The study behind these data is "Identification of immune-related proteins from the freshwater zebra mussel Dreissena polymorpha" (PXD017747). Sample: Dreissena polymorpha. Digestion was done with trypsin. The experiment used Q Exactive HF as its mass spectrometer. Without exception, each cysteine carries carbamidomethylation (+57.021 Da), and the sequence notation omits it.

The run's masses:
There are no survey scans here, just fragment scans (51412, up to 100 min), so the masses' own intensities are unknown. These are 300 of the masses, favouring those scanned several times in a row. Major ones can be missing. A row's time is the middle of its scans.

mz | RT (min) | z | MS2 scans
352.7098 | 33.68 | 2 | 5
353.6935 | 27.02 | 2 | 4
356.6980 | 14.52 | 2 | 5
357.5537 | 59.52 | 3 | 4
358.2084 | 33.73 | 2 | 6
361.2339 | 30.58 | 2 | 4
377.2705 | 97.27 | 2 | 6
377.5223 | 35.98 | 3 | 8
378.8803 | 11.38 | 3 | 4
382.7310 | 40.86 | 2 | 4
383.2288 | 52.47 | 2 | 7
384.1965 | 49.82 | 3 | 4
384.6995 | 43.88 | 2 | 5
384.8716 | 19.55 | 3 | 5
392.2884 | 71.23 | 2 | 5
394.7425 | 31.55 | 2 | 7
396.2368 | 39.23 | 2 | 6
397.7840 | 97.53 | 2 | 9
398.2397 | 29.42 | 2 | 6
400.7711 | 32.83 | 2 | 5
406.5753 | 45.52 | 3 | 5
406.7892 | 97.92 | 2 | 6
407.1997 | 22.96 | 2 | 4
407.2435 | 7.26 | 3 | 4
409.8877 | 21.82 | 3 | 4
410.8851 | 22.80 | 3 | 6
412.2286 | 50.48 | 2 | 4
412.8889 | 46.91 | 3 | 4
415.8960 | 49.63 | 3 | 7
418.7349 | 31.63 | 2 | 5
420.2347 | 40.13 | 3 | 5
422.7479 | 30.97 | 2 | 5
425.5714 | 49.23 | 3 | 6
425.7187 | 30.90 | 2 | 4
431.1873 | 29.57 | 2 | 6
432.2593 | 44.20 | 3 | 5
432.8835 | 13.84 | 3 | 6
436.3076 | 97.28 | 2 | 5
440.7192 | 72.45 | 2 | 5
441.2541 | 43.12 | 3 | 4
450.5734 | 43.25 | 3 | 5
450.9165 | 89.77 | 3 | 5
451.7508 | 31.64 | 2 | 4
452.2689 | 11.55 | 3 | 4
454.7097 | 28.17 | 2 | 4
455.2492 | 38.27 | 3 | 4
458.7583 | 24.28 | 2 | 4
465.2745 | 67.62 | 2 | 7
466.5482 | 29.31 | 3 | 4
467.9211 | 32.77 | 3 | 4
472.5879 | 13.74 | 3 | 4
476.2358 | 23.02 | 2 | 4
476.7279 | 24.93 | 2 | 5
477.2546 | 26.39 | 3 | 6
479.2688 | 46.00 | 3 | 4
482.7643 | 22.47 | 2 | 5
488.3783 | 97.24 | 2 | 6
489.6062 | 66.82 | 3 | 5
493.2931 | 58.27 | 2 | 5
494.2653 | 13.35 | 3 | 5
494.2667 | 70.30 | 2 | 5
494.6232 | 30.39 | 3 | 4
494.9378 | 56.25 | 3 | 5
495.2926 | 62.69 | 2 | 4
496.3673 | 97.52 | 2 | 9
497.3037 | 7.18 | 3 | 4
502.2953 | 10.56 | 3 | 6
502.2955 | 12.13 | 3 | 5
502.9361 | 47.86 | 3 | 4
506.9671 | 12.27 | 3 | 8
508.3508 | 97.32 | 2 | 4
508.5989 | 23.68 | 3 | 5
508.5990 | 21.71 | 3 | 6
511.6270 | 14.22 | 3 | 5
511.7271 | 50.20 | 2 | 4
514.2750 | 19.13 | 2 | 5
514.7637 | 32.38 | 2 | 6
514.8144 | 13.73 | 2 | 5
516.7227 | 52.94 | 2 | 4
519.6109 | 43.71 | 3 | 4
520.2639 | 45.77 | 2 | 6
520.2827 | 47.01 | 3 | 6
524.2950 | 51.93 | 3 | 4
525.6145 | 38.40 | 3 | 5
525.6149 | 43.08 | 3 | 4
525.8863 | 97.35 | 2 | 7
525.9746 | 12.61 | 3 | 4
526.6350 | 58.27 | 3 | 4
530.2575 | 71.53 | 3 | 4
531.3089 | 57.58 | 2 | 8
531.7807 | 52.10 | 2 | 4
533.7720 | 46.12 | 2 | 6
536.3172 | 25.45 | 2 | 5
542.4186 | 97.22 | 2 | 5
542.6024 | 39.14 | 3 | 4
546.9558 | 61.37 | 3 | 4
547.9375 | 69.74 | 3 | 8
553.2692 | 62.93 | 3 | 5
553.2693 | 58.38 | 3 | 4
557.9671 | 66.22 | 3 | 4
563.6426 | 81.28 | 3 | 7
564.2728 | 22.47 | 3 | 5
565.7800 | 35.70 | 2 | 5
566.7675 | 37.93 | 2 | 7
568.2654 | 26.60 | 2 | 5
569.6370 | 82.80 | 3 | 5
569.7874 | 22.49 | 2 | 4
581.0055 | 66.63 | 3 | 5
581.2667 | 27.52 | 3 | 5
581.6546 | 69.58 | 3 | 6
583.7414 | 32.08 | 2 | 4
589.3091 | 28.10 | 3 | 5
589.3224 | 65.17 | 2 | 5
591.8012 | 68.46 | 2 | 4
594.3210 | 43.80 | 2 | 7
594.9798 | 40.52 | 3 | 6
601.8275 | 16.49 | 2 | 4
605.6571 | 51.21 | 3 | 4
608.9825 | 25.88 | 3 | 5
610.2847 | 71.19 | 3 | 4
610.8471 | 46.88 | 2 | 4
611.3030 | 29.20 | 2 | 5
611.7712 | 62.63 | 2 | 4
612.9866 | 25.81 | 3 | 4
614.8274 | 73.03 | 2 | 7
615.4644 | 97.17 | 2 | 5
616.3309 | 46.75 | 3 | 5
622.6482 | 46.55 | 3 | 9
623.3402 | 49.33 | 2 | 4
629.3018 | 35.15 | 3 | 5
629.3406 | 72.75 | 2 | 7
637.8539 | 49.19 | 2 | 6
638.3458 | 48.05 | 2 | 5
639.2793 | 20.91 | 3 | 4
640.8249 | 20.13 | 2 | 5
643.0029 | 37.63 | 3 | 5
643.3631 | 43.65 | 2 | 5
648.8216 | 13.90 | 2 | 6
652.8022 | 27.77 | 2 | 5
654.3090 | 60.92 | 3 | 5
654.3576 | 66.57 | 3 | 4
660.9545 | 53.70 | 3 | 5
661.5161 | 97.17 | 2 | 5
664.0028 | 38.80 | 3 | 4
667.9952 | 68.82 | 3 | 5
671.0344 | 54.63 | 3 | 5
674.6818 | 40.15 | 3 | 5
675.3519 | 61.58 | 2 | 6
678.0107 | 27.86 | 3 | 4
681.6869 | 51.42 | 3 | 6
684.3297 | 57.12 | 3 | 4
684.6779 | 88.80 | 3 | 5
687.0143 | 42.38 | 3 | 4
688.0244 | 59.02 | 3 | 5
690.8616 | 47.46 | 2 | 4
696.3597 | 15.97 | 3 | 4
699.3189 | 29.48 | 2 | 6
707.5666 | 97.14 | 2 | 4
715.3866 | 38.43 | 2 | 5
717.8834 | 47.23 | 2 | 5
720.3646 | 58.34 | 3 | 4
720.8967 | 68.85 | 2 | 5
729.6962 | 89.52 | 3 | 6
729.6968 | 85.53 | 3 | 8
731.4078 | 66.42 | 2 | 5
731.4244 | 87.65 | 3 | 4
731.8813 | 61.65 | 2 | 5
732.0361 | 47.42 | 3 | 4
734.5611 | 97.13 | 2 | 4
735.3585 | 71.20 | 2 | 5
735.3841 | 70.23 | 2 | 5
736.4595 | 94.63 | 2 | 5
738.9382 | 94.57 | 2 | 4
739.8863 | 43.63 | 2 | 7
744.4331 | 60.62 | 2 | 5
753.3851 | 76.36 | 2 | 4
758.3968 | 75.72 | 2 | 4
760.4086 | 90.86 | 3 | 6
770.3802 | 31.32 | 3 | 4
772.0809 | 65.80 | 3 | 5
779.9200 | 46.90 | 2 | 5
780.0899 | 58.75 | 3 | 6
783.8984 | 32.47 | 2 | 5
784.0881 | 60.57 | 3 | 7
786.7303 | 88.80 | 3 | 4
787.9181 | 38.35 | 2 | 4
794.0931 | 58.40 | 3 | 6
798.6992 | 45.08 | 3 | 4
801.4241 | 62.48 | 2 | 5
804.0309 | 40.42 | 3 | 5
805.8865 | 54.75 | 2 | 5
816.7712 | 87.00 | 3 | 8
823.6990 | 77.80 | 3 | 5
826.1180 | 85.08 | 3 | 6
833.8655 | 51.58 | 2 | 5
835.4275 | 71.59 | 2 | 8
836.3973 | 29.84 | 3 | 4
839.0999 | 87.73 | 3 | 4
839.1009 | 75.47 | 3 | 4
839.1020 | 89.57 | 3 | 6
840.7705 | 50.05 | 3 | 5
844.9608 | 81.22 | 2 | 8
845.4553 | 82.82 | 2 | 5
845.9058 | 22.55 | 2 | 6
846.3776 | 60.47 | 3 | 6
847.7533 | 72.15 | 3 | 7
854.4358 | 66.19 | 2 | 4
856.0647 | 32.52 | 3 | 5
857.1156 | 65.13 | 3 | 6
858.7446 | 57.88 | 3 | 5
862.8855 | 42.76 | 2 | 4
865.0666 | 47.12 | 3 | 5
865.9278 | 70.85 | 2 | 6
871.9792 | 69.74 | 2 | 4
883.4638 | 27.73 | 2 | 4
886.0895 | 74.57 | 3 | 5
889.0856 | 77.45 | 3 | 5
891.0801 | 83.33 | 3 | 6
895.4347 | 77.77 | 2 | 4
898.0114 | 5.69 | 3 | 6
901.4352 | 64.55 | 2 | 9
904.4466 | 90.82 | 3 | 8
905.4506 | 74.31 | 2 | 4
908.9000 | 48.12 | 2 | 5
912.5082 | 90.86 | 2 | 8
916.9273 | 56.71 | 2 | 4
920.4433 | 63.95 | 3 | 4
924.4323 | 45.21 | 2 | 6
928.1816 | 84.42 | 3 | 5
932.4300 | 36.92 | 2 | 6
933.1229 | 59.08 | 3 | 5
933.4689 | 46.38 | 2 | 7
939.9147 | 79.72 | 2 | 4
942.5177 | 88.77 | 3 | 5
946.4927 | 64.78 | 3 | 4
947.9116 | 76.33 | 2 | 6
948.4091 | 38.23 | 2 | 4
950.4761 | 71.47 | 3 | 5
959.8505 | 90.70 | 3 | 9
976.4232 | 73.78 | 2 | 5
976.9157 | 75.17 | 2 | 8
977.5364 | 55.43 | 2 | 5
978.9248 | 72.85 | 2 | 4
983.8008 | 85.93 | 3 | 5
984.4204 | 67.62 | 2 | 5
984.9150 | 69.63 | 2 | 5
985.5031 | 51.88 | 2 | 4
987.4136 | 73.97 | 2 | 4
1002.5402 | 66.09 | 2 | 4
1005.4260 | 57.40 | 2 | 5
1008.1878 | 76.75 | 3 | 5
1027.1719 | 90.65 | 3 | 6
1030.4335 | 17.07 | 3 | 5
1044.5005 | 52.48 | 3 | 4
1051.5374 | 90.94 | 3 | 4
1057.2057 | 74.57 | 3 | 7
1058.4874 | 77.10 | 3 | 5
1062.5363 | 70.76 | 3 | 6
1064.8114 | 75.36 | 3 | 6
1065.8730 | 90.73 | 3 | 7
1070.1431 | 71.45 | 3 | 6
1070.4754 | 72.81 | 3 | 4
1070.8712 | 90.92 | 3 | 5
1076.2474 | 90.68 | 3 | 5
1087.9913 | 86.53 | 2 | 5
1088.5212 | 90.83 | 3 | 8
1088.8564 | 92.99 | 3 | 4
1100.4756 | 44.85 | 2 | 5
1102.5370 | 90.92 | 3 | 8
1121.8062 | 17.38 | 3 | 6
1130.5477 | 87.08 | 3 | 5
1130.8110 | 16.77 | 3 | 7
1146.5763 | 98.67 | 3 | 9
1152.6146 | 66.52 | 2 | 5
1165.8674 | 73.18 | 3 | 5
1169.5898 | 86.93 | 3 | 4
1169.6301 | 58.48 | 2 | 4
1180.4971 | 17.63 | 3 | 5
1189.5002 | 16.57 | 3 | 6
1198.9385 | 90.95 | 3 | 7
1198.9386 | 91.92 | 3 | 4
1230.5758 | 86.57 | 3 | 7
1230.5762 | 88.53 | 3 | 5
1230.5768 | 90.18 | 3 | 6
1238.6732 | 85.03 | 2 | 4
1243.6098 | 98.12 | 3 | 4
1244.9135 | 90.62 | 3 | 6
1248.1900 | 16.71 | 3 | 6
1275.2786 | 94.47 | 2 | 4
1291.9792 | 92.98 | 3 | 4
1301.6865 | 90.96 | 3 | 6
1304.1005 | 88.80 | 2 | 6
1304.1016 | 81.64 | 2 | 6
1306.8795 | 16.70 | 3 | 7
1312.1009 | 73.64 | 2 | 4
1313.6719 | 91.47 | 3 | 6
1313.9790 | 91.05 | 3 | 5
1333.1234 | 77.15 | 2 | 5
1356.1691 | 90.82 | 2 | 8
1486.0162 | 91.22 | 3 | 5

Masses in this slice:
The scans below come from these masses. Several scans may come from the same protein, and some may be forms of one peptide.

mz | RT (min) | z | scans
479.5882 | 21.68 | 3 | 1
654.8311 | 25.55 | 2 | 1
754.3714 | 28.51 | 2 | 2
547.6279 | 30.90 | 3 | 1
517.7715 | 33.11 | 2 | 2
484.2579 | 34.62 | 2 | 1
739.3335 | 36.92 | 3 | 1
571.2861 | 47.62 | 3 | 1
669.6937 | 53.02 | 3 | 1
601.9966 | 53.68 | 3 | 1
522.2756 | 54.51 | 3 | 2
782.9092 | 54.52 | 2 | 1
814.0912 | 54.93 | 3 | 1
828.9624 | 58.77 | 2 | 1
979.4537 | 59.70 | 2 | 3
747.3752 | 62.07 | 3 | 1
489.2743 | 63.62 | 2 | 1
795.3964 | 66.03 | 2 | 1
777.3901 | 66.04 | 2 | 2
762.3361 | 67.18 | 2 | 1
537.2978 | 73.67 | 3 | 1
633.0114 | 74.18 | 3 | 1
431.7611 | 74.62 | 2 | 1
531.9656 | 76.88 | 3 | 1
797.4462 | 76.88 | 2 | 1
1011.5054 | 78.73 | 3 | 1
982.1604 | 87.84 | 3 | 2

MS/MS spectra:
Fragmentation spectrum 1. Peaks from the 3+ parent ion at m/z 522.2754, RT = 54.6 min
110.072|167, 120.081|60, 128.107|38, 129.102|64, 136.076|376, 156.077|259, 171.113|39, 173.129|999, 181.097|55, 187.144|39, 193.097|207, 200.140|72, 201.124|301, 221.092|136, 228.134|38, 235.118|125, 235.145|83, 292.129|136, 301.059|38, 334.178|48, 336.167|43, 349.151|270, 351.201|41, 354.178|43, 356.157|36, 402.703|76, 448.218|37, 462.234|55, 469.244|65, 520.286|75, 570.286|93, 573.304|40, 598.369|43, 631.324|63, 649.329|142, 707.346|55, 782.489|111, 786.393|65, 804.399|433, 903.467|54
Ions assigned: [(110.072, "immonium H"), (136.076, "immonium Y"), (156.077, "y1"), (171.113, "internal-IG"), (173.129, "a2"), (193.097, "internal-GY-CO"), (200.140, "internal-QV-CO"), (201.124, "b2"), (221.092, "internal-GY"), (228.134, "internal-QV"), (235.118, "internal-PH"), (292.129, "internal-YQ"), (334.178, "internal-IGY"), (336.167, "internal-PHT"), (349.151, "internal-GYQ"), (354.178, "y6++"), (356.157, "y3"), (402.703, "y7++"), (448.218, "internal-GYQV"), (462.234, "internal-IGYQ"), (469.244, "y4"), (520.286, "internal-PHTLA"), (570.286, "y5"), (649.329, "internal-PHTLAE"), (707.346, "y6"), (786.393, "y7-H2O"), (804.399, "y7"), (903.467, "y8")]
Putative IDs:
1) SLIGYQVPHTLAEH: confident
Protein: Uncharacterized protein (DPMN_176338, A0A9D4E9Q6)

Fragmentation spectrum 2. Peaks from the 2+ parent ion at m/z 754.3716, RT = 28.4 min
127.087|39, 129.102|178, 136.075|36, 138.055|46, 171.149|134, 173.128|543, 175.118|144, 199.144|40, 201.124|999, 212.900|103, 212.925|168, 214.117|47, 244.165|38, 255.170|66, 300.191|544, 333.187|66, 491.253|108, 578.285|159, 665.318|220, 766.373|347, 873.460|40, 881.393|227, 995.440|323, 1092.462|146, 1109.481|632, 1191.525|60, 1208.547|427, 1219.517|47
Ions assigned: [(171.149, "internal-VV-CO"), (173.128, "a2"), (175.118, "y1"), (199.144, "internal-VV"), (201.124, "b2"), (214.117, "internal-VN"), (300.191, "b3"), (333.187, "y3"), (491.253, "y5"), (578.285, "y6"), (665.318, "y7"), (766.373, "y8"), (881.393, "y9"), (995.440, "y10"), (1092.462, "y11-NH3"), (1109.481, "y11"), (1191.525, "y12-NH3"), (1208.547, "y12")]
Putative IDs:
1) SLVVNNDTSSSAASR: confident
Protein: G-protein coupled receptors family 1 profile domain-containing protein (DPMN_166289, A0A9D4EXQ2)

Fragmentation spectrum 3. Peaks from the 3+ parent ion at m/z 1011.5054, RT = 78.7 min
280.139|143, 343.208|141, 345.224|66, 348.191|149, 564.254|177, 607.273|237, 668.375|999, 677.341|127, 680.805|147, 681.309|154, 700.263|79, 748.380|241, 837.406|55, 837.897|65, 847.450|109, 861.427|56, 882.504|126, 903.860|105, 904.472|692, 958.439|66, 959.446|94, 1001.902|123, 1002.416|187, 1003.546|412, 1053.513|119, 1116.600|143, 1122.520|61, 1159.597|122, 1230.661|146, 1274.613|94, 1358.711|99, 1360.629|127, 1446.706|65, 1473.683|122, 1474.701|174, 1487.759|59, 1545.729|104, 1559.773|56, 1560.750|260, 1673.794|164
Ions assigned: [(280.139, "b3"), (564.254, "y5"), (607.273, "b10++"), (677.341, "y6"), (680.805, "b11++"), (681.309, "b11++ M+1"), (748.380, "y7"), (837.406, "b14++"), (847.450, "y8"), (904.472, "y9"), (958.439, "b16++"), (1003.546, "y10"), (1053.513, "b9"), (1116.600, "y11"), (1230.661, "y12"), (1358.711, "y13"), (1360.629, "b11"), (1473.683, "b12"), (1487.759, "y14"), (1673.794, "b14")]
Putative IDs:
1) AAHPDRYIECFIAEQNLVGVAIGCATR picked at isotope +1: confident
Protein: transketolase (DPMN_120763, A0A9D4JSG3)

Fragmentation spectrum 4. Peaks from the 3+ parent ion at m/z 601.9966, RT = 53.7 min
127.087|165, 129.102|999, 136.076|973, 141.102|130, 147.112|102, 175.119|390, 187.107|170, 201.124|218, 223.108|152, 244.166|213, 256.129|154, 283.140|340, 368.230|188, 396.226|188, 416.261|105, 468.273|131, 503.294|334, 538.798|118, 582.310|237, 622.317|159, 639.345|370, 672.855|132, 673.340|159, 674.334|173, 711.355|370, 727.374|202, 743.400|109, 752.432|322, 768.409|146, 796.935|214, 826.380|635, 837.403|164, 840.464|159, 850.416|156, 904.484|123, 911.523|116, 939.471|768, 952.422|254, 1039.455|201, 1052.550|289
Ions assigned: [(175.119, "y1"), (201.124, "a2"), (283.140, "internal-PAN"), (396.226, "internal-PANI"), (468.273, "y4"), (538.798, "b10-NH3++"), (582.310, "y5"), (622.317, "b6-NH3"), (639.345, "b6"), (711.355, "y6"), (752.432, "b7"), (826.380, "y7"), (939.471, "y8"), (1052.550, "y9")]
Putative IDs:
1) DLKPANILLDENGHVR: confident
Protein: G protein-coupled receptor kinase (DPMN_008200, A0A9D4MVN8)

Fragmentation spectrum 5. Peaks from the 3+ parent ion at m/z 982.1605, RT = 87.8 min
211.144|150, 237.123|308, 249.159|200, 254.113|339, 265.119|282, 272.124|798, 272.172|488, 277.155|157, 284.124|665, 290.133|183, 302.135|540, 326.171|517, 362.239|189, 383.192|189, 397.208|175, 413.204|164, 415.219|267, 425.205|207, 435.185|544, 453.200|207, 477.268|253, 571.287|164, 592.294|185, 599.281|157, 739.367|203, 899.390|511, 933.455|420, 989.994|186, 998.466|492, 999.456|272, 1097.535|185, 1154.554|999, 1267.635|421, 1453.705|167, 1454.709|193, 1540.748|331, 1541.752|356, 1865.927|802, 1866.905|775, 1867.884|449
Ions assigned: [(211.144, "internal-LP"), (237.123, "internal-TY-CO"), (249.159, "internal-YI-CO"), (265.119, "internal-TY"), (272.124, "b3-H2O"), (277.155, "internal-YI"), (284.124, "internal-VDS-H2O"), (290.133, "b3"), (302.135, "internal-VDS"), (326.171, "internal-PLD"), (362.239, "y3"), (413.204, "internal-PLDS"), (415.219, "internal-IVDS"), (425.205, "a4"), (435.185, "b4-H2O"), (453.200, "b4"), (477.268, "y4"), (592.294, "y5"), (599.281, "internal-PLDSW"), (739.367, "y6"), (899.390, "y7"), (933.455, "y16++"), (989.994, "y17++"), (998.466, "y8"), (1097.535, "y9"), (1154.554, "y10"), (1267.635, "y11"), (1453.705, "y12"), (1454.709, "y12 M+1"), (1540.748, "y13"), (1541.752, "y13 M+1"), (1865.927, "y16")]
Putative IDs:
1) TSTYIVDSVLPLDSWLGVVCFDDKSK: likely

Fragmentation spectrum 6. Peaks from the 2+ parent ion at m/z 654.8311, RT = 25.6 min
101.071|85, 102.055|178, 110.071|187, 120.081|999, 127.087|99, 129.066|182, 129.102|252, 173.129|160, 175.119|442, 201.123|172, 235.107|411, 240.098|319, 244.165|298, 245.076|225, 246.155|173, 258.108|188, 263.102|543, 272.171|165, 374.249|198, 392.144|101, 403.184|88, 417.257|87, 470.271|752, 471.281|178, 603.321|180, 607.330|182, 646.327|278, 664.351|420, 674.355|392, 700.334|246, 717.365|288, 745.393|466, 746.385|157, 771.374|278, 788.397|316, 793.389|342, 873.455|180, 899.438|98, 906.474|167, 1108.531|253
Ions assigned: [(102.055, "immonium E"), (110.071, "immonium H"), (173.129, "a2"), (175.119, "y1"), (201.123, "b2"), (272.171, "y2"), (403.184, "b4"), (470.271, "y4"), (607.330, "y5"), (664.351, "y6"), (793.389, "y7"), (906.474, "y8"), (1108.531, "y10")]
Putative IDs:
1) LSSDLEGHPTPR: confident
Protein: transketolase (DPMN_120763, A0A9D4JSG3)

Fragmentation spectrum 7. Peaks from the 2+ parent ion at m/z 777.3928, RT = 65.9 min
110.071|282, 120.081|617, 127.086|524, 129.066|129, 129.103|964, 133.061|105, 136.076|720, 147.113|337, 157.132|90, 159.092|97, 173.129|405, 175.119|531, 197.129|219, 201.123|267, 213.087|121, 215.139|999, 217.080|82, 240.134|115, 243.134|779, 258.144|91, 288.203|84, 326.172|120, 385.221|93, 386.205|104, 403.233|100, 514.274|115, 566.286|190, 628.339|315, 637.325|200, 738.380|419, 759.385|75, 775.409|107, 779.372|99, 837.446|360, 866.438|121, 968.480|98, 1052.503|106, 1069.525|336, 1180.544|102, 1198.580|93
Ions assigned: [(129.103, "y1-H2O"), (136.076, "immonium Y"), (147.113, "y1"), (173.129, "internal-VT-CO"), (201.123, "internal-VT"), (215.139, "a2"), (243.134, "b2"), (258.144, "y2-NH3"), (385.221, "y3-H2O"), (386.205, "y3-NH3"), (403.233, "y3"), (566.286, "y4"), (637.325, "y5"), (738.380, "y6"), (837.446, "y7"), (968.480, "y8"), (1052.503, "y9-NH3"), (1069.525, "y9"), (1180.544, "y10-H2O"), (1198.580, "y10")]
Putative IDs:
1) EIIETMVTAYQQK: probable
Protein: Protein argonaute-1 (DPMN_183022, A0A9D4DGU5)

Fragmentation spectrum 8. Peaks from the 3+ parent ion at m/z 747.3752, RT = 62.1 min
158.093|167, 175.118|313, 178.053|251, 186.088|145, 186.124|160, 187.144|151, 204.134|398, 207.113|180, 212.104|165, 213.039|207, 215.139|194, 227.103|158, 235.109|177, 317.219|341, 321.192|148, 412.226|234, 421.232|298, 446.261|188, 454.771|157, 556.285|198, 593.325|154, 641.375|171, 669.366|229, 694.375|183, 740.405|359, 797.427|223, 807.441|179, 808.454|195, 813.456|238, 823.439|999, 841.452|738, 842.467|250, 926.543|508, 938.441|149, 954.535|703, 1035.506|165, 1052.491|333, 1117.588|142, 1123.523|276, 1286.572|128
Ions assigned: [(158.093, "internal-AN-CO"), (186.088, "internal-AN"), (186.124, "y2-H2O"), (187.144, "internal-TI-CO"), (204.134, "y2"), (207.113, "internal-YA-CO"), (212.104, "internal-PN"), (215.139, "internal-TI"), (235.109, "internal-YA"), (317.219, "y3"), (412.226, "b8-H2O++"), (421.232, "b8++"), (446.261, "y4"), (556.285, "b5"), (593.325, "y5"), (641.375, "a6"), (669.366, "b6"), (694.375, "y6"), (740.405, "b7"), (813.456, "a8"), (823.439, "b8-H2O"), (841.452, "b8"), (926.543, "a9"), (938.441, "y8"), (954.535, "b9"), (1052.491, "y9"), (1117.588, "b10"), (1123.523, "y10"), (1286.572, "y11")]
Putative IDs:
1) TSRPNIATIYANDETFEIGK: confident
Protein: transketolase (DPMN_120763, A0A9D4JSG3)

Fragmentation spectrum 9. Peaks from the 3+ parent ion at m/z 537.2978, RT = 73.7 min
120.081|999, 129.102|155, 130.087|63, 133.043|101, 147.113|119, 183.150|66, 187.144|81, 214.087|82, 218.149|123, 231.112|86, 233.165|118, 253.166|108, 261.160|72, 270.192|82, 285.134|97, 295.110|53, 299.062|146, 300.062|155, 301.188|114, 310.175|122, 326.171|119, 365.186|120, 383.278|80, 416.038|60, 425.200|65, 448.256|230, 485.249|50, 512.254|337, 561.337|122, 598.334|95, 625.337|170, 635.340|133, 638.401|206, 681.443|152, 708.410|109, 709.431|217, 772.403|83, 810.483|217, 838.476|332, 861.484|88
Ions assigned: [(120.081, "immonium F"), (129.102, "y1-H2O"), (130.087, "y1-NH3"), (147.113, "y1"), (218.149, "y2"), (233.165, "internal-FL-CO"), (253.166, "b2-NH3"), (261.160, "internal-FL"), (270.192, "b2"), (295.110, "internal-FM[+15.9949]"), (301.188, "y3-CH4SO"), (365.186, "y3"), (383.278, "b3"), (448.256, "y4-CH4SO"), (512.254, "y4"), (561.337, "y5-CH4SO"), (625.337, "y5"), (638.401, "b6"), (681.443, "a7"), (708.410, "y6-CH4SO"), (709.431, "b7"), (772.403, "y6"), (810.483, "a8"), (838.476, "b8")]
Putative IDs:
1) LRLPTGAEFLFM[+15.9949]AK: confident
Protein: Uncharacterized protein (DPMN_099598, A0A9D4LF84)

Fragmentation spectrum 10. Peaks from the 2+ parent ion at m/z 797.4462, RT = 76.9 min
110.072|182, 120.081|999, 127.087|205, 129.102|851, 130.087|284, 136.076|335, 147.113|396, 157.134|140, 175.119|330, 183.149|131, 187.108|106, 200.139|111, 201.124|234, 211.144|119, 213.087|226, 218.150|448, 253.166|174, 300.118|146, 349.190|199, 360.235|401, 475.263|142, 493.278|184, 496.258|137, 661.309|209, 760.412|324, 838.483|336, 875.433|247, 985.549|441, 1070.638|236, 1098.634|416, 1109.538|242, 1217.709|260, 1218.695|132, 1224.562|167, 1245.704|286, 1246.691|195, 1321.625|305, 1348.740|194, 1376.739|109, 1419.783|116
Relative to scan 9, the neutral mass is about 15.99 Da lighter. Shared peaks include that scan's b8, y1 and y2. Moved by the same mass: scan 9's y3 to 349.190, y4 to 496.258.
Ions assigned: [(120.081, "immonium F"), (129.102, "y1-H2O"), (130.087, "y1-NH3"), (147.113, "y1"), (183.149, "internal-LP-CO"), (200.139, "y2-H2O"), (201.124, "y2-NH3"), (211.144, "internal-LP"), (218.150, "y2"), (253.166, "b2-NH3"), (349.190, "y3"), (493.278, "b9++"), (496.258, "y4"), (838.483, "b8"), (985.549, "b9"), (1070.638, "a10"), (1098.634, "b10"), (1217.709, "a11"), (1245.704, "b11"), (1348.740, "a12"), (1376.739, "b12")]
Putative IDs:
1) LRLPTGAEFLFMAK: probable
Protein: Uncharacterized protein (DPMN_099598, A0A9D4LF84)

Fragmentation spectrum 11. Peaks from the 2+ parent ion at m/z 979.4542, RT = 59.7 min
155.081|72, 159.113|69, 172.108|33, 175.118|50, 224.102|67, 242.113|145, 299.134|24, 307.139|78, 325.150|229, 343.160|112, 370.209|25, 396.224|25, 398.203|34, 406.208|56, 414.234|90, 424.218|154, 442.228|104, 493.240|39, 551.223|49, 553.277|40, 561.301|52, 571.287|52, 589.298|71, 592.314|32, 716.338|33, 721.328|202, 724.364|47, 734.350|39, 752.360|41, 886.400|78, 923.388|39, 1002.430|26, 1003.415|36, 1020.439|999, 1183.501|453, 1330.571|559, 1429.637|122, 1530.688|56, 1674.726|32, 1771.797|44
Ions assigned: [(155.081, "internal-PG"), (159.113, "a2"), (175.118, "y1"), (224.102, "internal-PGS-H2O"), (242.113, "internal-PGS"), (343.160, "internal-PGST"), (442.228, "internal-PGSTV"), (551.223, "y4"), (589.298, "internal-PGSTVF"), (721.328, "y6"), (886.400, "y16++"), (923.388, "y8"), (1002.430, "y9-H2O"), (1003.415, "y9-NH3"), (1020.439, "y9"), (1183.501, "y10"), (1330.571, "y11"), (1429.637, "y12"), (1530.688, "y13"), (1674.726, "y15"), (1771.797, "y16")]
Putative IDs:
1) SVPGSTVFYPSDAVSCER: confident
Protein: transketolase (DPMN_120763, A0A9D4JSG3)

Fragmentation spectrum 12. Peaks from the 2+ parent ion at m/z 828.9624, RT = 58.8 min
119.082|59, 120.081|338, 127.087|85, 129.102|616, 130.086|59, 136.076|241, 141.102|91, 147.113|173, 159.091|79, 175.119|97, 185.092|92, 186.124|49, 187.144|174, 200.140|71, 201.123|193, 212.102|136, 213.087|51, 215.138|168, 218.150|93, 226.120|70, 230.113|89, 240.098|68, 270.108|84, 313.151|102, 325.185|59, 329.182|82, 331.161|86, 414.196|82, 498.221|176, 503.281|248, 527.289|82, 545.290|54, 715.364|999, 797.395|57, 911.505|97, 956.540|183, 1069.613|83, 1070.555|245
Ions assigned: nothing assigned
Putative IDs: unidentified

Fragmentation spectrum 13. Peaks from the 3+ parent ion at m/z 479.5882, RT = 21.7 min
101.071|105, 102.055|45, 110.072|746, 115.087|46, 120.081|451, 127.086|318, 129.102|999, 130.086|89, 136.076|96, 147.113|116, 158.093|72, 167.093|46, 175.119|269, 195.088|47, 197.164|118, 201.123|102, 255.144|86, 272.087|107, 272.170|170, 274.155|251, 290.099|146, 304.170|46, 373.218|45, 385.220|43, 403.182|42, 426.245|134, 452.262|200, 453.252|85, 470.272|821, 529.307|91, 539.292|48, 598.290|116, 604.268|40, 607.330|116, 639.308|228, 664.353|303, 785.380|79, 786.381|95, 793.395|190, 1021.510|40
Relative to scan 6, the neutral mass is about 128.10 Da heavier. The peaks in common include scan 6's y1, y2, y4, y5, y6 and y7.
Ions assigned: [(102.055, "immonium E"), (110.072, "immonium H"), (158.093, "y1-NH3"), (167.093, "internal-GH-CO"), (175.119, "y1"), (195.088, "internal-GH"), (201.123, "internal-LS"), (255.144, "y2-NH3"), (272.087, "internal-SSD-H2O"), (272.170, "y2"), (290.099, "internal-SSD"), (304.170, "y5++"), (373.218, "y3"), (403.182, "internal-LSSD"), (452.262, "y4-H2O"), (453.252, "y4-NH3"), (470.272, "y4"), (598.290, "y11++"), (607.330, "y5"), (664.353, "y6"), (793.395, "y7"), (1021.510, "y9")]
Putative IDs:
1) KLSSDLEGHPTPR: confident
Protein: transketolase (DPMN_120763, A0A9D4JSG3)

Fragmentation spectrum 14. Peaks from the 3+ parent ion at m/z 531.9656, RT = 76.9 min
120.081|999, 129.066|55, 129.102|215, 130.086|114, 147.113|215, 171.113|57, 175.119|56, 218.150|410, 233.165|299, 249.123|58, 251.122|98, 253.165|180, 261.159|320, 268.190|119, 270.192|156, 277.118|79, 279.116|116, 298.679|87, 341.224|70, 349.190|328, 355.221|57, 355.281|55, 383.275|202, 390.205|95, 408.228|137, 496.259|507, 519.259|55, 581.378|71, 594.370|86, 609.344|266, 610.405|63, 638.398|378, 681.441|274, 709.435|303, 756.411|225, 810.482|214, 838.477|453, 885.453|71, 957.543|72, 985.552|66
The same neutral mass as scan 10, at another charge and at about the same time. The peaks in common include that scan's b8, b9, y1, y2, y3 and y4.
Ions assigned: [(120.081, "immonium F"), (129.066, "internal-GA"), (129.102, "y1-H2O"), (130.086, "y1-NH3"), (147.113, "y1"), (218.150, "y2"), (233.165, "internal-FL-CO"), (249.123, "internal-EF-CO"), (251.122, "internal-FM-CO"), (253.165, "b2-NH3"), (261.159, "internal-FL"), (270.192, "b2"), (277.118, "internal-EF"), (279.116, "internal-FM"), (349.190, "y3"), (355.221, "b7++"), (355.281, "a3"), (383.275, "b3"), (390.205, "internal-EFL"), (408.228, "internal-FLF"), (496.259, "y4"), (581.378, "b5"), (609.344, "y5"), (610.405, "a6"), (638.398, "b6"), (681.441, "a7"), (709.435, "b7"), (756.411, "y6"), (810.482, "a8"), (838.477, "b8"), (885.453, "y7"), (985.552, "b9")]
Putative IDs:
1) LRLPTGAEFLFMAK: confident
Protein: Uncharacterized protein (DPMN_099598, A0A9D4LF84)

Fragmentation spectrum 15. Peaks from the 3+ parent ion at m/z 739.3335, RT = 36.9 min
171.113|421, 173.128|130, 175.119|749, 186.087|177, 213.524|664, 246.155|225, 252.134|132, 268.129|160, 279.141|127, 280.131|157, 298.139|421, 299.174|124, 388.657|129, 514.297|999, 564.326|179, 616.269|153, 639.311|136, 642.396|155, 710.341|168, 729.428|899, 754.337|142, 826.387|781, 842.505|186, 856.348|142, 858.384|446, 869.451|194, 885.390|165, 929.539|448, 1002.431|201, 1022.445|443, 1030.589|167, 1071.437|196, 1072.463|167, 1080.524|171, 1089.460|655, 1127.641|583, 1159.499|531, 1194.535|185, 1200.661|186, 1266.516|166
Ions assigned: [(171.113, "b2"), (175.119, "y1"), (246.155, "y2"), (299.174, "b3"), (639.311, "y5"), (754.337, "y6"), (826.387, "y14-CH4SO++"), (858.384, "y14++"), (885.390, "y7"), (1022.445, "y8"), (1159.499, "y9")]
Putative IDs:
1) LGQSDPAM[+15.9949]LQHHMDTYEAR: confident
Protein: transketolase (DPMN_120763, A0A9D4JSG3)

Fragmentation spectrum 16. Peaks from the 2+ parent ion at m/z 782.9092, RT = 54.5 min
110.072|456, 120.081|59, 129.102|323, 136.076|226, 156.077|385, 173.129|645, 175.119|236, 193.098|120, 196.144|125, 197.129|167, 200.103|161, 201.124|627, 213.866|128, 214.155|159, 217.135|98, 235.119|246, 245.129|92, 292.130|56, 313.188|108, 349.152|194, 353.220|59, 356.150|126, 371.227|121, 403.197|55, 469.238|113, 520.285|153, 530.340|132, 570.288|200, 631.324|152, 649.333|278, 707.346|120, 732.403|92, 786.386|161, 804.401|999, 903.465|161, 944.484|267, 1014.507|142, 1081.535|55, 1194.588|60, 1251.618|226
The same neutral mass as scan 1, at another charge and at about the same time. The peaks in common include scan 1's b2, y1, y3, y4, y5, y6, y7 and y8.
Ions assigned: [(110.072, "immonium H"), (136.076, "immonium Y"), (156.077, "y1"), (173.129, "a2"), (197.129, "internal-VP"), (201.124, "b2"), (235.119, "internal-PH"), (292.130, "internal-YQ"), (349.152, "internal-GYQ"), (353.220, "b4-H2O"), (356.150, "y3"), (371.227, "b4"), (469.238, "y4"), (520.285, "internal-PHTLA"), (570.288, "y5"), (649.333, "internal-PHTLAE"), (707.346, "y6"), (786.386, "y7-H2O"), (804.401, "y7"), (903.465, "y8"), (1014.507, "y9-NH3"), (1194.588, "y10"), (1251.618, "y11")]
Putative IDs:
1) SLIGYQVPHTLAEH: confident
Protein: Uncharacterized protein (DPMN_176338, A0A9D4E9Q6)

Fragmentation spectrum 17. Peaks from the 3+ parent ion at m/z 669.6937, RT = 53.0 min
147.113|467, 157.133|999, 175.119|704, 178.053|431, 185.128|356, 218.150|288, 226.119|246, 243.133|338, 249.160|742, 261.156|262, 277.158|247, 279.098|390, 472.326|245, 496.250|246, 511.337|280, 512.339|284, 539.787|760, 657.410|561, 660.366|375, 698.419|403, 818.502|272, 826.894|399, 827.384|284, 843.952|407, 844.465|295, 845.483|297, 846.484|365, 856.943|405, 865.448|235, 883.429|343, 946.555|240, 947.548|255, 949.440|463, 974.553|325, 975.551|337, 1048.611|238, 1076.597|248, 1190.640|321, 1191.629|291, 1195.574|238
Ions assigned: nothing assigned
Putative IDs: unassigned

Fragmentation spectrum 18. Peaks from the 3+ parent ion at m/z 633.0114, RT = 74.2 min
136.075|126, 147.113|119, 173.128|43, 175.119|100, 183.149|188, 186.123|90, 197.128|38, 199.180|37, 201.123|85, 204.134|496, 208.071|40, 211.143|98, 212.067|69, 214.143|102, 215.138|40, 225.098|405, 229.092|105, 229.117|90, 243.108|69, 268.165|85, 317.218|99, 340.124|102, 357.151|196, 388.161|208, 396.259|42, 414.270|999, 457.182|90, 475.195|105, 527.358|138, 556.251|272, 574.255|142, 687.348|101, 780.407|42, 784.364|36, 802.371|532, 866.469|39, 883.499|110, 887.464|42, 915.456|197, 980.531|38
Ions assigned: [(136.075, "immonium Y"), (147.113, "y1"), (183.149, "internal-IP-CO"), (186.123, "y2-H2O"), (201.123, "internal-LD-CO"), (204.134, "y2"), (211.143, "internal-IP"), (225.098, "b2"), (229.092, "b4-H2O++"), (229.117, "internal-LD"), (243.108, "internal-NQ"), (268.165, "internal-PIG"), (317.218, "y3"), (357.151, "internal-NNQ"), (388.161, "b3"), (396.259, "y4-H2O"), (414.270, "y4"), (457.182, "b4-H2O"), (475.195, "b4"), (527.358, "y5"), (556.251, "b5-H2O"), (687.348, "b6"), (784.364, "b7-H2O"), (802.371, "b7"), (866.469, "y8-NH3"), (883.499, "y8"), (887.464, "a8"), (915.456, "b8")]
Putative IDs:
1) SHYSVLDLVNNQIPIGK: confident
Protein: C1q domain-containing protein (DPMN_163973, A0A9D4EUZ5)

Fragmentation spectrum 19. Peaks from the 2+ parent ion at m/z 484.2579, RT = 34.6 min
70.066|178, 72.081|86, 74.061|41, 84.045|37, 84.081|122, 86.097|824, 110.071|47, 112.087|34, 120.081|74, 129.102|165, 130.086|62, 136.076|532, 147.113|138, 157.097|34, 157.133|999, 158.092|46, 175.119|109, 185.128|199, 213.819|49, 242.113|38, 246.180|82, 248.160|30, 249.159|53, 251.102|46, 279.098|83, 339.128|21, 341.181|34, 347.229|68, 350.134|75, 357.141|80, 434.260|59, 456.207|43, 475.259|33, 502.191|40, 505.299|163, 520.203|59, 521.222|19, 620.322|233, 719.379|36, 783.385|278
Ions assigned: [(72.081, "immonium V"), (74.061, "immonium T"), (84.081, "immonium K-NH3"), (86.097, "immonium L/I"), (129.102, "y1-H2O"), (130.086, "y1-NH3"), (136.076, "immonium Y"), (147.113, "y1"), (157.133, "a2"), (185.128, "b2"), (246.180, "y2"), (251.102, "internal-YD-CO"), (279.098, "internal-YD"), (347.229, "y3"), (350.134, "internal-YDA"), (434.260, "y4"), (505.299, "y5"), (620.322, "y6"), (783.385, "y7")]
Putative IDs:
1) ALYDASTVK: confident
Protein: transketolase (DPMN_120763, A0A9D4JSG3)

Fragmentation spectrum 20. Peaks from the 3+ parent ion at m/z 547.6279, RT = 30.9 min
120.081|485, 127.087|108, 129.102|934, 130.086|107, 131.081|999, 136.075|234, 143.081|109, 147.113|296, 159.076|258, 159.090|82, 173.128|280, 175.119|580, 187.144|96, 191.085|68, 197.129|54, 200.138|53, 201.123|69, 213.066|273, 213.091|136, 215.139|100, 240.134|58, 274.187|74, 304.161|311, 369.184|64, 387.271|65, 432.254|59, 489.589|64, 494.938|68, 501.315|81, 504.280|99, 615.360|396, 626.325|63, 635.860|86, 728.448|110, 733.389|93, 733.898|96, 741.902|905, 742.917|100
Ions assigned: [(131.081, "a2"), (159.076, "b2"), (175.119, "y1"), (274.187, "y2"), (387.271, "y3"), (494.938, "y12+++"), (501.315, "y4"), (615.360, "y5"), (626.325, "internal-PDREK"), (635.860, "y10++"), (728.448, "y6"), (733.389, "y12-NH3++"), (733.898, "b13++"), (741.902, "y12++")]
Putative IDs:
1) SAPDREKEINNLVR: confident
Protein: Protein argonaute-1 (DPMN_183022, A0A9D4DGU5)

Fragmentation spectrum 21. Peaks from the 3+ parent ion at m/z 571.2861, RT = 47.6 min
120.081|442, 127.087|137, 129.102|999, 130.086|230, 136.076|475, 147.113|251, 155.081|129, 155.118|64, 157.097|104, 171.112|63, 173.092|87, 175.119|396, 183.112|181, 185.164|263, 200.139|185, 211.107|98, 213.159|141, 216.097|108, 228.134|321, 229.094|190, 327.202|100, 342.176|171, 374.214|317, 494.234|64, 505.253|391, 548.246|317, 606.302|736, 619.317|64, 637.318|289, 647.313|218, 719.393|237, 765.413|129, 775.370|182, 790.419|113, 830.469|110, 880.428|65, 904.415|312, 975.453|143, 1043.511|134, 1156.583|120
Ions assigned: [(173.092, "a2"), (175.119, "y1"), (374.214, "y3"), (494.234, "internal-EHVQ"), (505.253, "y4"), (548.246, "b5-H2O"), (606.302, "y5"), (647.313, "b6-H2O"), (719.393, "y6"), (775.370, "b7-H2O"), (790.419, "y7"), (904.415, "b8-H2O"), (975.453, "b9-H2O")]
Putative IDs:
1) EAVEHVQEALTMAQR: probable
Protein: G protein-coupled receptor kinase (DPMN_008200, A0A9D4MVN8)

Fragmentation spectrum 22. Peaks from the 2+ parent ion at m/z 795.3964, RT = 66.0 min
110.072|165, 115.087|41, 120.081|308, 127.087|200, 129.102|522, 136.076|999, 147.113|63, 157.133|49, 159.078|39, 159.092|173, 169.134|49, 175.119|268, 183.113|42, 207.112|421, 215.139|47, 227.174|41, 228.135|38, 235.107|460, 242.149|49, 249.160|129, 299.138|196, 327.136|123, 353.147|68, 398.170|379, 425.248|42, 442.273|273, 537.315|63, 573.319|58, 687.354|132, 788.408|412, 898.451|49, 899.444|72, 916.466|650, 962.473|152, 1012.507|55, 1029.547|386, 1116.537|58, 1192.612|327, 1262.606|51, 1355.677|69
Ions assigned: [(120.081, "immonium F"), (136.076, "immonium Y"), (175.119, "y1"), (207.112, "a2"), (235.107, "b2"), (242.149, "internal-IQ"), (299.138, "internal-YY-CO"), (327.136, "internal-YY"), (398.170, "b3"), (425.248, "y4-NH3"), (442.273, "y4"), (573.319, "y5"), (687.354, "y6"), (788.408, "y7"), (898.451, "y8-H2O"), (899.444, "y8-NH3"), (916.466, "y8"), (1029.547, "y9"), (1192.612, "y10"), (1355.677, "y11")]
Putative IDs:
1) SFYYIQTNMPVAR: confident
Protein: Uncharacterized protein (DPMN_176338, A0A9D4E9Q6)

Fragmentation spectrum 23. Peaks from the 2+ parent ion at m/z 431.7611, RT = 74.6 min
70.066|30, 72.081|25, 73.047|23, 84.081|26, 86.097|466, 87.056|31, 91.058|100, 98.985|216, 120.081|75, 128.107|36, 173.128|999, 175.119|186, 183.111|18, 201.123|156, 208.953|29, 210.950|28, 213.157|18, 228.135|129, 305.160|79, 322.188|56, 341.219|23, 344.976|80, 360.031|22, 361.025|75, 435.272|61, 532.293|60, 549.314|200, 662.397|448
Ions assigned: [(86.097, "immonium L/I"), (87.056, "immonium N"), (120.081, "immonium F"), (173.128, "a2"), (175.119, "y1"), (183.111, "b2-H2O"), (201.123, "b2"), (228.135, "internal-LN"), (305.160, "y2-NH3"), (322.188, "y2"), (341.219, "internal-ILN"), (435.272, "y3"), (532.293, "y4-NH3"), (549.314, "y4"), (662.397, "y5")]
Putative IDs:
1) SILNLFR: confident
Protein: G-protein coupled receptors family 1 profile domain-containing protein (DPMN_185318, A0A9D4DLZ0)

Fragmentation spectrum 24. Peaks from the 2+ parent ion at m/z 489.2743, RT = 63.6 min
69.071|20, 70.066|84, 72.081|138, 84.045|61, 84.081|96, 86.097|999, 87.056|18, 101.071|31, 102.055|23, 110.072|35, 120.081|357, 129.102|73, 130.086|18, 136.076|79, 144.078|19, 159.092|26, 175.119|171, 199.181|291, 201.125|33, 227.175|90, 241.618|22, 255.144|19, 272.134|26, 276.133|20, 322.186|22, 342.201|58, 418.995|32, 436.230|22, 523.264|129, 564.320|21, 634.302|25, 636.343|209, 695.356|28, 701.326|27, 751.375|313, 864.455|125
Ions assigned: [(86.097, "immonium L/I"), (87.056, "immonium N"), (120.081, "immonium F"), (175.119, "y1"), (199.181, "a2"), (201.125, "internal-LS"), (227.175, "b2"), (272.134, "y2-NH3"), (342.201, "b3"), (436.230, "y3"), (523.264, "y4"), (636.343, "y5"), (751.375, "y6"), (864.455, "y7")]
Putative IDs:
1) ILDLSFNR: probable
Protein: Protein phosphatase 1 regulatory subunit 7 (DPMN_119991, A0A9D4GMN7)

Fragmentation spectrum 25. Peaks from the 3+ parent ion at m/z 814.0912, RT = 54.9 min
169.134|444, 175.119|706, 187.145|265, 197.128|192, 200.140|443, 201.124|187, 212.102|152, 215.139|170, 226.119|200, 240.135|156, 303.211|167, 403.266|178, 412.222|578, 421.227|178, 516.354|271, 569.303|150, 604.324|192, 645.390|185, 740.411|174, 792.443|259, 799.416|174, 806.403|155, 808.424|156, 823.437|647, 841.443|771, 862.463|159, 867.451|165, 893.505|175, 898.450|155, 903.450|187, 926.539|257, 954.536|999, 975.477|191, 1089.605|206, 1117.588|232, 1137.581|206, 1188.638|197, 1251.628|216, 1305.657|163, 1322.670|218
Ions assigned: [(187.145, "internal-TI-CO"), (197.128, "internal-TI-H2O"), (200.140, "y2-H2O"), (201.124, "y2-NH3"), (212.102, "internal-PN"), (215.139, "internal-TI"), (403.266, "y4"), (412.222, "b8-H2O++"), (421.227, "b8++"), (516.354, "y5"), (569.303, "y10++"), (645.390, "y6"), (740.411, "b7"), (823.437, "b8-H2O"), (841.443, "b8"), (893.505, "y8"), (926.539, "a9"), (954.536, "b9"), (1089.605, "a10"), (1117.588, "b10"), (1137.581, "y10"), (1188.638, "b11"), (1251.628, "y11"), (1305.657, "y12-NH3"), (1322.670, "y12")]
Putative IDs:
1) TSRPNIATIYANDETFEIGKAK picked at isotope +1: probable
Protein: transketolase (DPMN_120763, A0A9D4JSG3)

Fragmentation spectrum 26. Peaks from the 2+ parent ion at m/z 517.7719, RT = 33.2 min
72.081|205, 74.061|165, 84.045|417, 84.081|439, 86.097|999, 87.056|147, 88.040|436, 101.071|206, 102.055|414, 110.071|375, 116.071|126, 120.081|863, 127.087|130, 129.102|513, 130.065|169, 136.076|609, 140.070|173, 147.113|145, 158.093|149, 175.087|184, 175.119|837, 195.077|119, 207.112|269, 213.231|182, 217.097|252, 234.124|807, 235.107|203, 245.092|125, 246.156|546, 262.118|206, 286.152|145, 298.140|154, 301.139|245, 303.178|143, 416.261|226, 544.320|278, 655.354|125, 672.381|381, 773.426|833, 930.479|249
Ions assigned: [(74.061, "immonium T"), (84.045, "immonium Q-NH3"), (86.097, "immonium L/I"), (87.056, "a1"), (101.071, "immonium Q"), (120.081, "immonium F"), (158.093, "y1-NH3"), (175.119, "y1"), (234.124, "a2"), (245.092, "b2-NH3"), (262.118, "b2"), (286.152, "y2-NH3"), (303.178, "y2"), (416.261, "y3"), (544.320, "y4"), (655.354, "y5-NH3"), (672.381, "y5"), (773.426, "y6")]
Putative IDs:
1) NFTQQLQR: confident
Protein: Protein argonaute-1 (DPMN_183022, A0A9D4DGU5)

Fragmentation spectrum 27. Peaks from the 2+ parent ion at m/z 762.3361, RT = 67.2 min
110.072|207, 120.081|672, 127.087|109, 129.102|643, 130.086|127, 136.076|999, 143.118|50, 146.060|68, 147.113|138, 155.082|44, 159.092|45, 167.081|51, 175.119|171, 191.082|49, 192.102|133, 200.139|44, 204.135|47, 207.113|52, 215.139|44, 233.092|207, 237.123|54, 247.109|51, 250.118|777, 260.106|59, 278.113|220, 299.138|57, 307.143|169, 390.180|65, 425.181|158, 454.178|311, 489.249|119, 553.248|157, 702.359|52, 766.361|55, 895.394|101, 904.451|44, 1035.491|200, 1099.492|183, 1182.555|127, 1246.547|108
Ions assigned: [(120.081, "immonium F"), (129.102, "y1-H2O"), (130.086, "y1-NH3"), (136.076, "immonium Y"), (147.113, "y1"), (247.109, "internal-VM[+15.9949]"), (250.118, "a2"), (260.106, "b2-H2O"), (278.113, "b2"), (307.143, "y2"), (390.180, "y3-CH4SO"), (425.181, "b3"), (454.178, "y3"), (489.249, "y4-CH4SO"), (553.248, "y4"), (702.359, "y6-CH4SO"), (766.361, "y6"), (895.394, "y7"), (1035.491, "y9-CH4SO"), (1099.492, "y9"), (1182.555, "y10-CH4SO"), (1246.547, "y10")]
Putative IDs:
1) NYFGFENVVM[+15.9949]CK: confident
Protein: G-protein coupled receptors family 1 profile domain-containing protein (DPMN_166289, A0A9D4EXQ2)

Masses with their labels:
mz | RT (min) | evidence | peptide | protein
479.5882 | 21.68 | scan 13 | KLSSDLEGHPTPR | transketolase (A0A9D4JSG3)
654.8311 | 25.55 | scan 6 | LSSDLEGHPTPR | transketolase (A0A9D4JSG3)
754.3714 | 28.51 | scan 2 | SLVVNNDTSSSAASR | G-protein coupled receptors family 1 profile domain-containing protein (A0A9D4EXQ2)
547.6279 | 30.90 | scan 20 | SAPDREKEINNLVR | Protein argonaute-1 (A0A9D4DGU5)
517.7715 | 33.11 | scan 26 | NFTQQLQR | Protein argonaute-1 (A0A9D4DGU5)
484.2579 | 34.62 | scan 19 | ALYDASTVK | transketolase (A0A9D4JSG3)
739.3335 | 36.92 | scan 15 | LGQSDPAM[+15.9949]LQHHMDTYEAR | transketolase (A0A9D4JSG3)
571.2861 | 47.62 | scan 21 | EAVEHVQEALTMAQR | G protein-coupled receptor kinase (A0A9D4MVN8)
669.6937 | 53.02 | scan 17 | unknown | -
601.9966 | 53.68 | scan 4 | DLKPANILLDENGHVR | G protein-coupled receptor kinase (A0A9D4MVN8)
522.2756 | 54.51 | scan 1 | SLIGYQVPHTLAEH | Uncharacterized protein (A0A9D4E9Q6)
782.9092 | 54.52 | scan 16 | SLIGYQVPHTLAEH | Uncharacterized protein (A0A9D4E9Q6)
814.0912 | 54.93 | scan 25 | TSRPNIATIYANDETFEIGKAK picked at isotope +1 | transketolase (A0A9D4JSG3)
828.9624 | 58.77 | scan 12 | unknown | -
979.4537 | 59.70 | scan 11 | SVPGSTVFYPSDAVSCER | transketolase (A0A9D4JSG3)
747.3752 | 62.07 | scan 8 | TSRPNIATIYANDETFEIGK | transketolase (A0A9D4JSG3)
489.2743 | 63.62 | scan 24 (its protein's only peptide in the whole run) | ILDLSFNR | Protein phosphatase 1 regulatory subunit 7 (A0A9D4GMN7) (rests on one peptide)
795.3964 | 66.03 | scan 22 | SFYYIQTNMPVAR | Uncharacterized protein (A0A9D4E9Q6)
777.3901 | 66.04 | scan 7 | EIIETMVTAYQQK | Protein argonaute-1 (A0A9D4DGU5)
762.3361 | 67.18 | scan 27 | NYFGFENVVM[+15.9949]CK | G-protein coupled receptors family 1 profile domain-containing protein (A0A9D4EXQ2)
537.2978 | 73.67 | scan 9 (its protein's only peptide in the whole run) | LRLPTGAEFLFM[+15.9949]AK | Uncharacterized protein (A0A9D4LF84) (rests on one peptide)
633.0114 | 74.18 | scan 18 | SHYSVLDLVNNQIPIGK | C1q domain-containing protein (A0A9D4EUZ5)
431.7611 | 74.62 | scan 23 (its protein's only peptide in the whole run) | SILNLFR | G-protein coupled receptors family 1 profile domain-containing protein (A0A9D4DLZ0) (rests on one peptide)
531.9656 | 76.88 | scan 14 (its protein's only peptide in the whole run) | LRLPTGAEFLFMAK | Uncharacterized protein (A0A9D4LF84) (rests on one peptide)
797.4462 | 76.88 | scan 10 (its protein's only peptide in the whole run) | LRLPTGAEFLFMAK | Uncharacterized protein (A0A9D4LF84) (rests on one peptide)
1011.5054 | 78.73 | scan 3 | AAHPDRYIECFIAEQNLVGVAIGCATR picked at isotope +1 | transketolase (A0A9D4JSG3)
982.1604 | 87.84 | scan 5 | TSTYIVDSVLPLDSWLGVVCFDDKSK (uncertain) | -

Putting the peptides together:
- Scans 1, 16 and 22: 2 peptides of Uncharacterized protein (DPMN_176338, A0A9D4E9Q6). These scans cover residues 16-28 and 94-107 of its 107 residues.
- Scans 2 and 27: 2 peptides of G-protein coupled receptors family 1 profile domain-containing protein (DPMN_166289, A0A9D4EXQ2). These scans cover residues 102-113 and 355-369 of its 472 residues.
- Scans 3, 6, 8, 11, 13, 15, 19 and 25: 8 peptides of transketolase (DPMN_120763, A0A9D4JSG3). These scans cover residues 102-114, 187-205, 227-235, 357-383, 443-460 and 476-497 of its 625 residues.
- Scans 4 and 21: 2 peptides of G protein-coupled receptor kinase (DPMN_008200, A0A9D4MVN8). These scans cover residues 63-77 and 258-273 of its 350 residues.
- Scans 7, 20 and 26: 3 peptides of Protein argonaute-1 (DPMN_183022, A0A9D4DGU5). These scans cover residues 114-126, 412-425 and 517-524 of its 943 residues.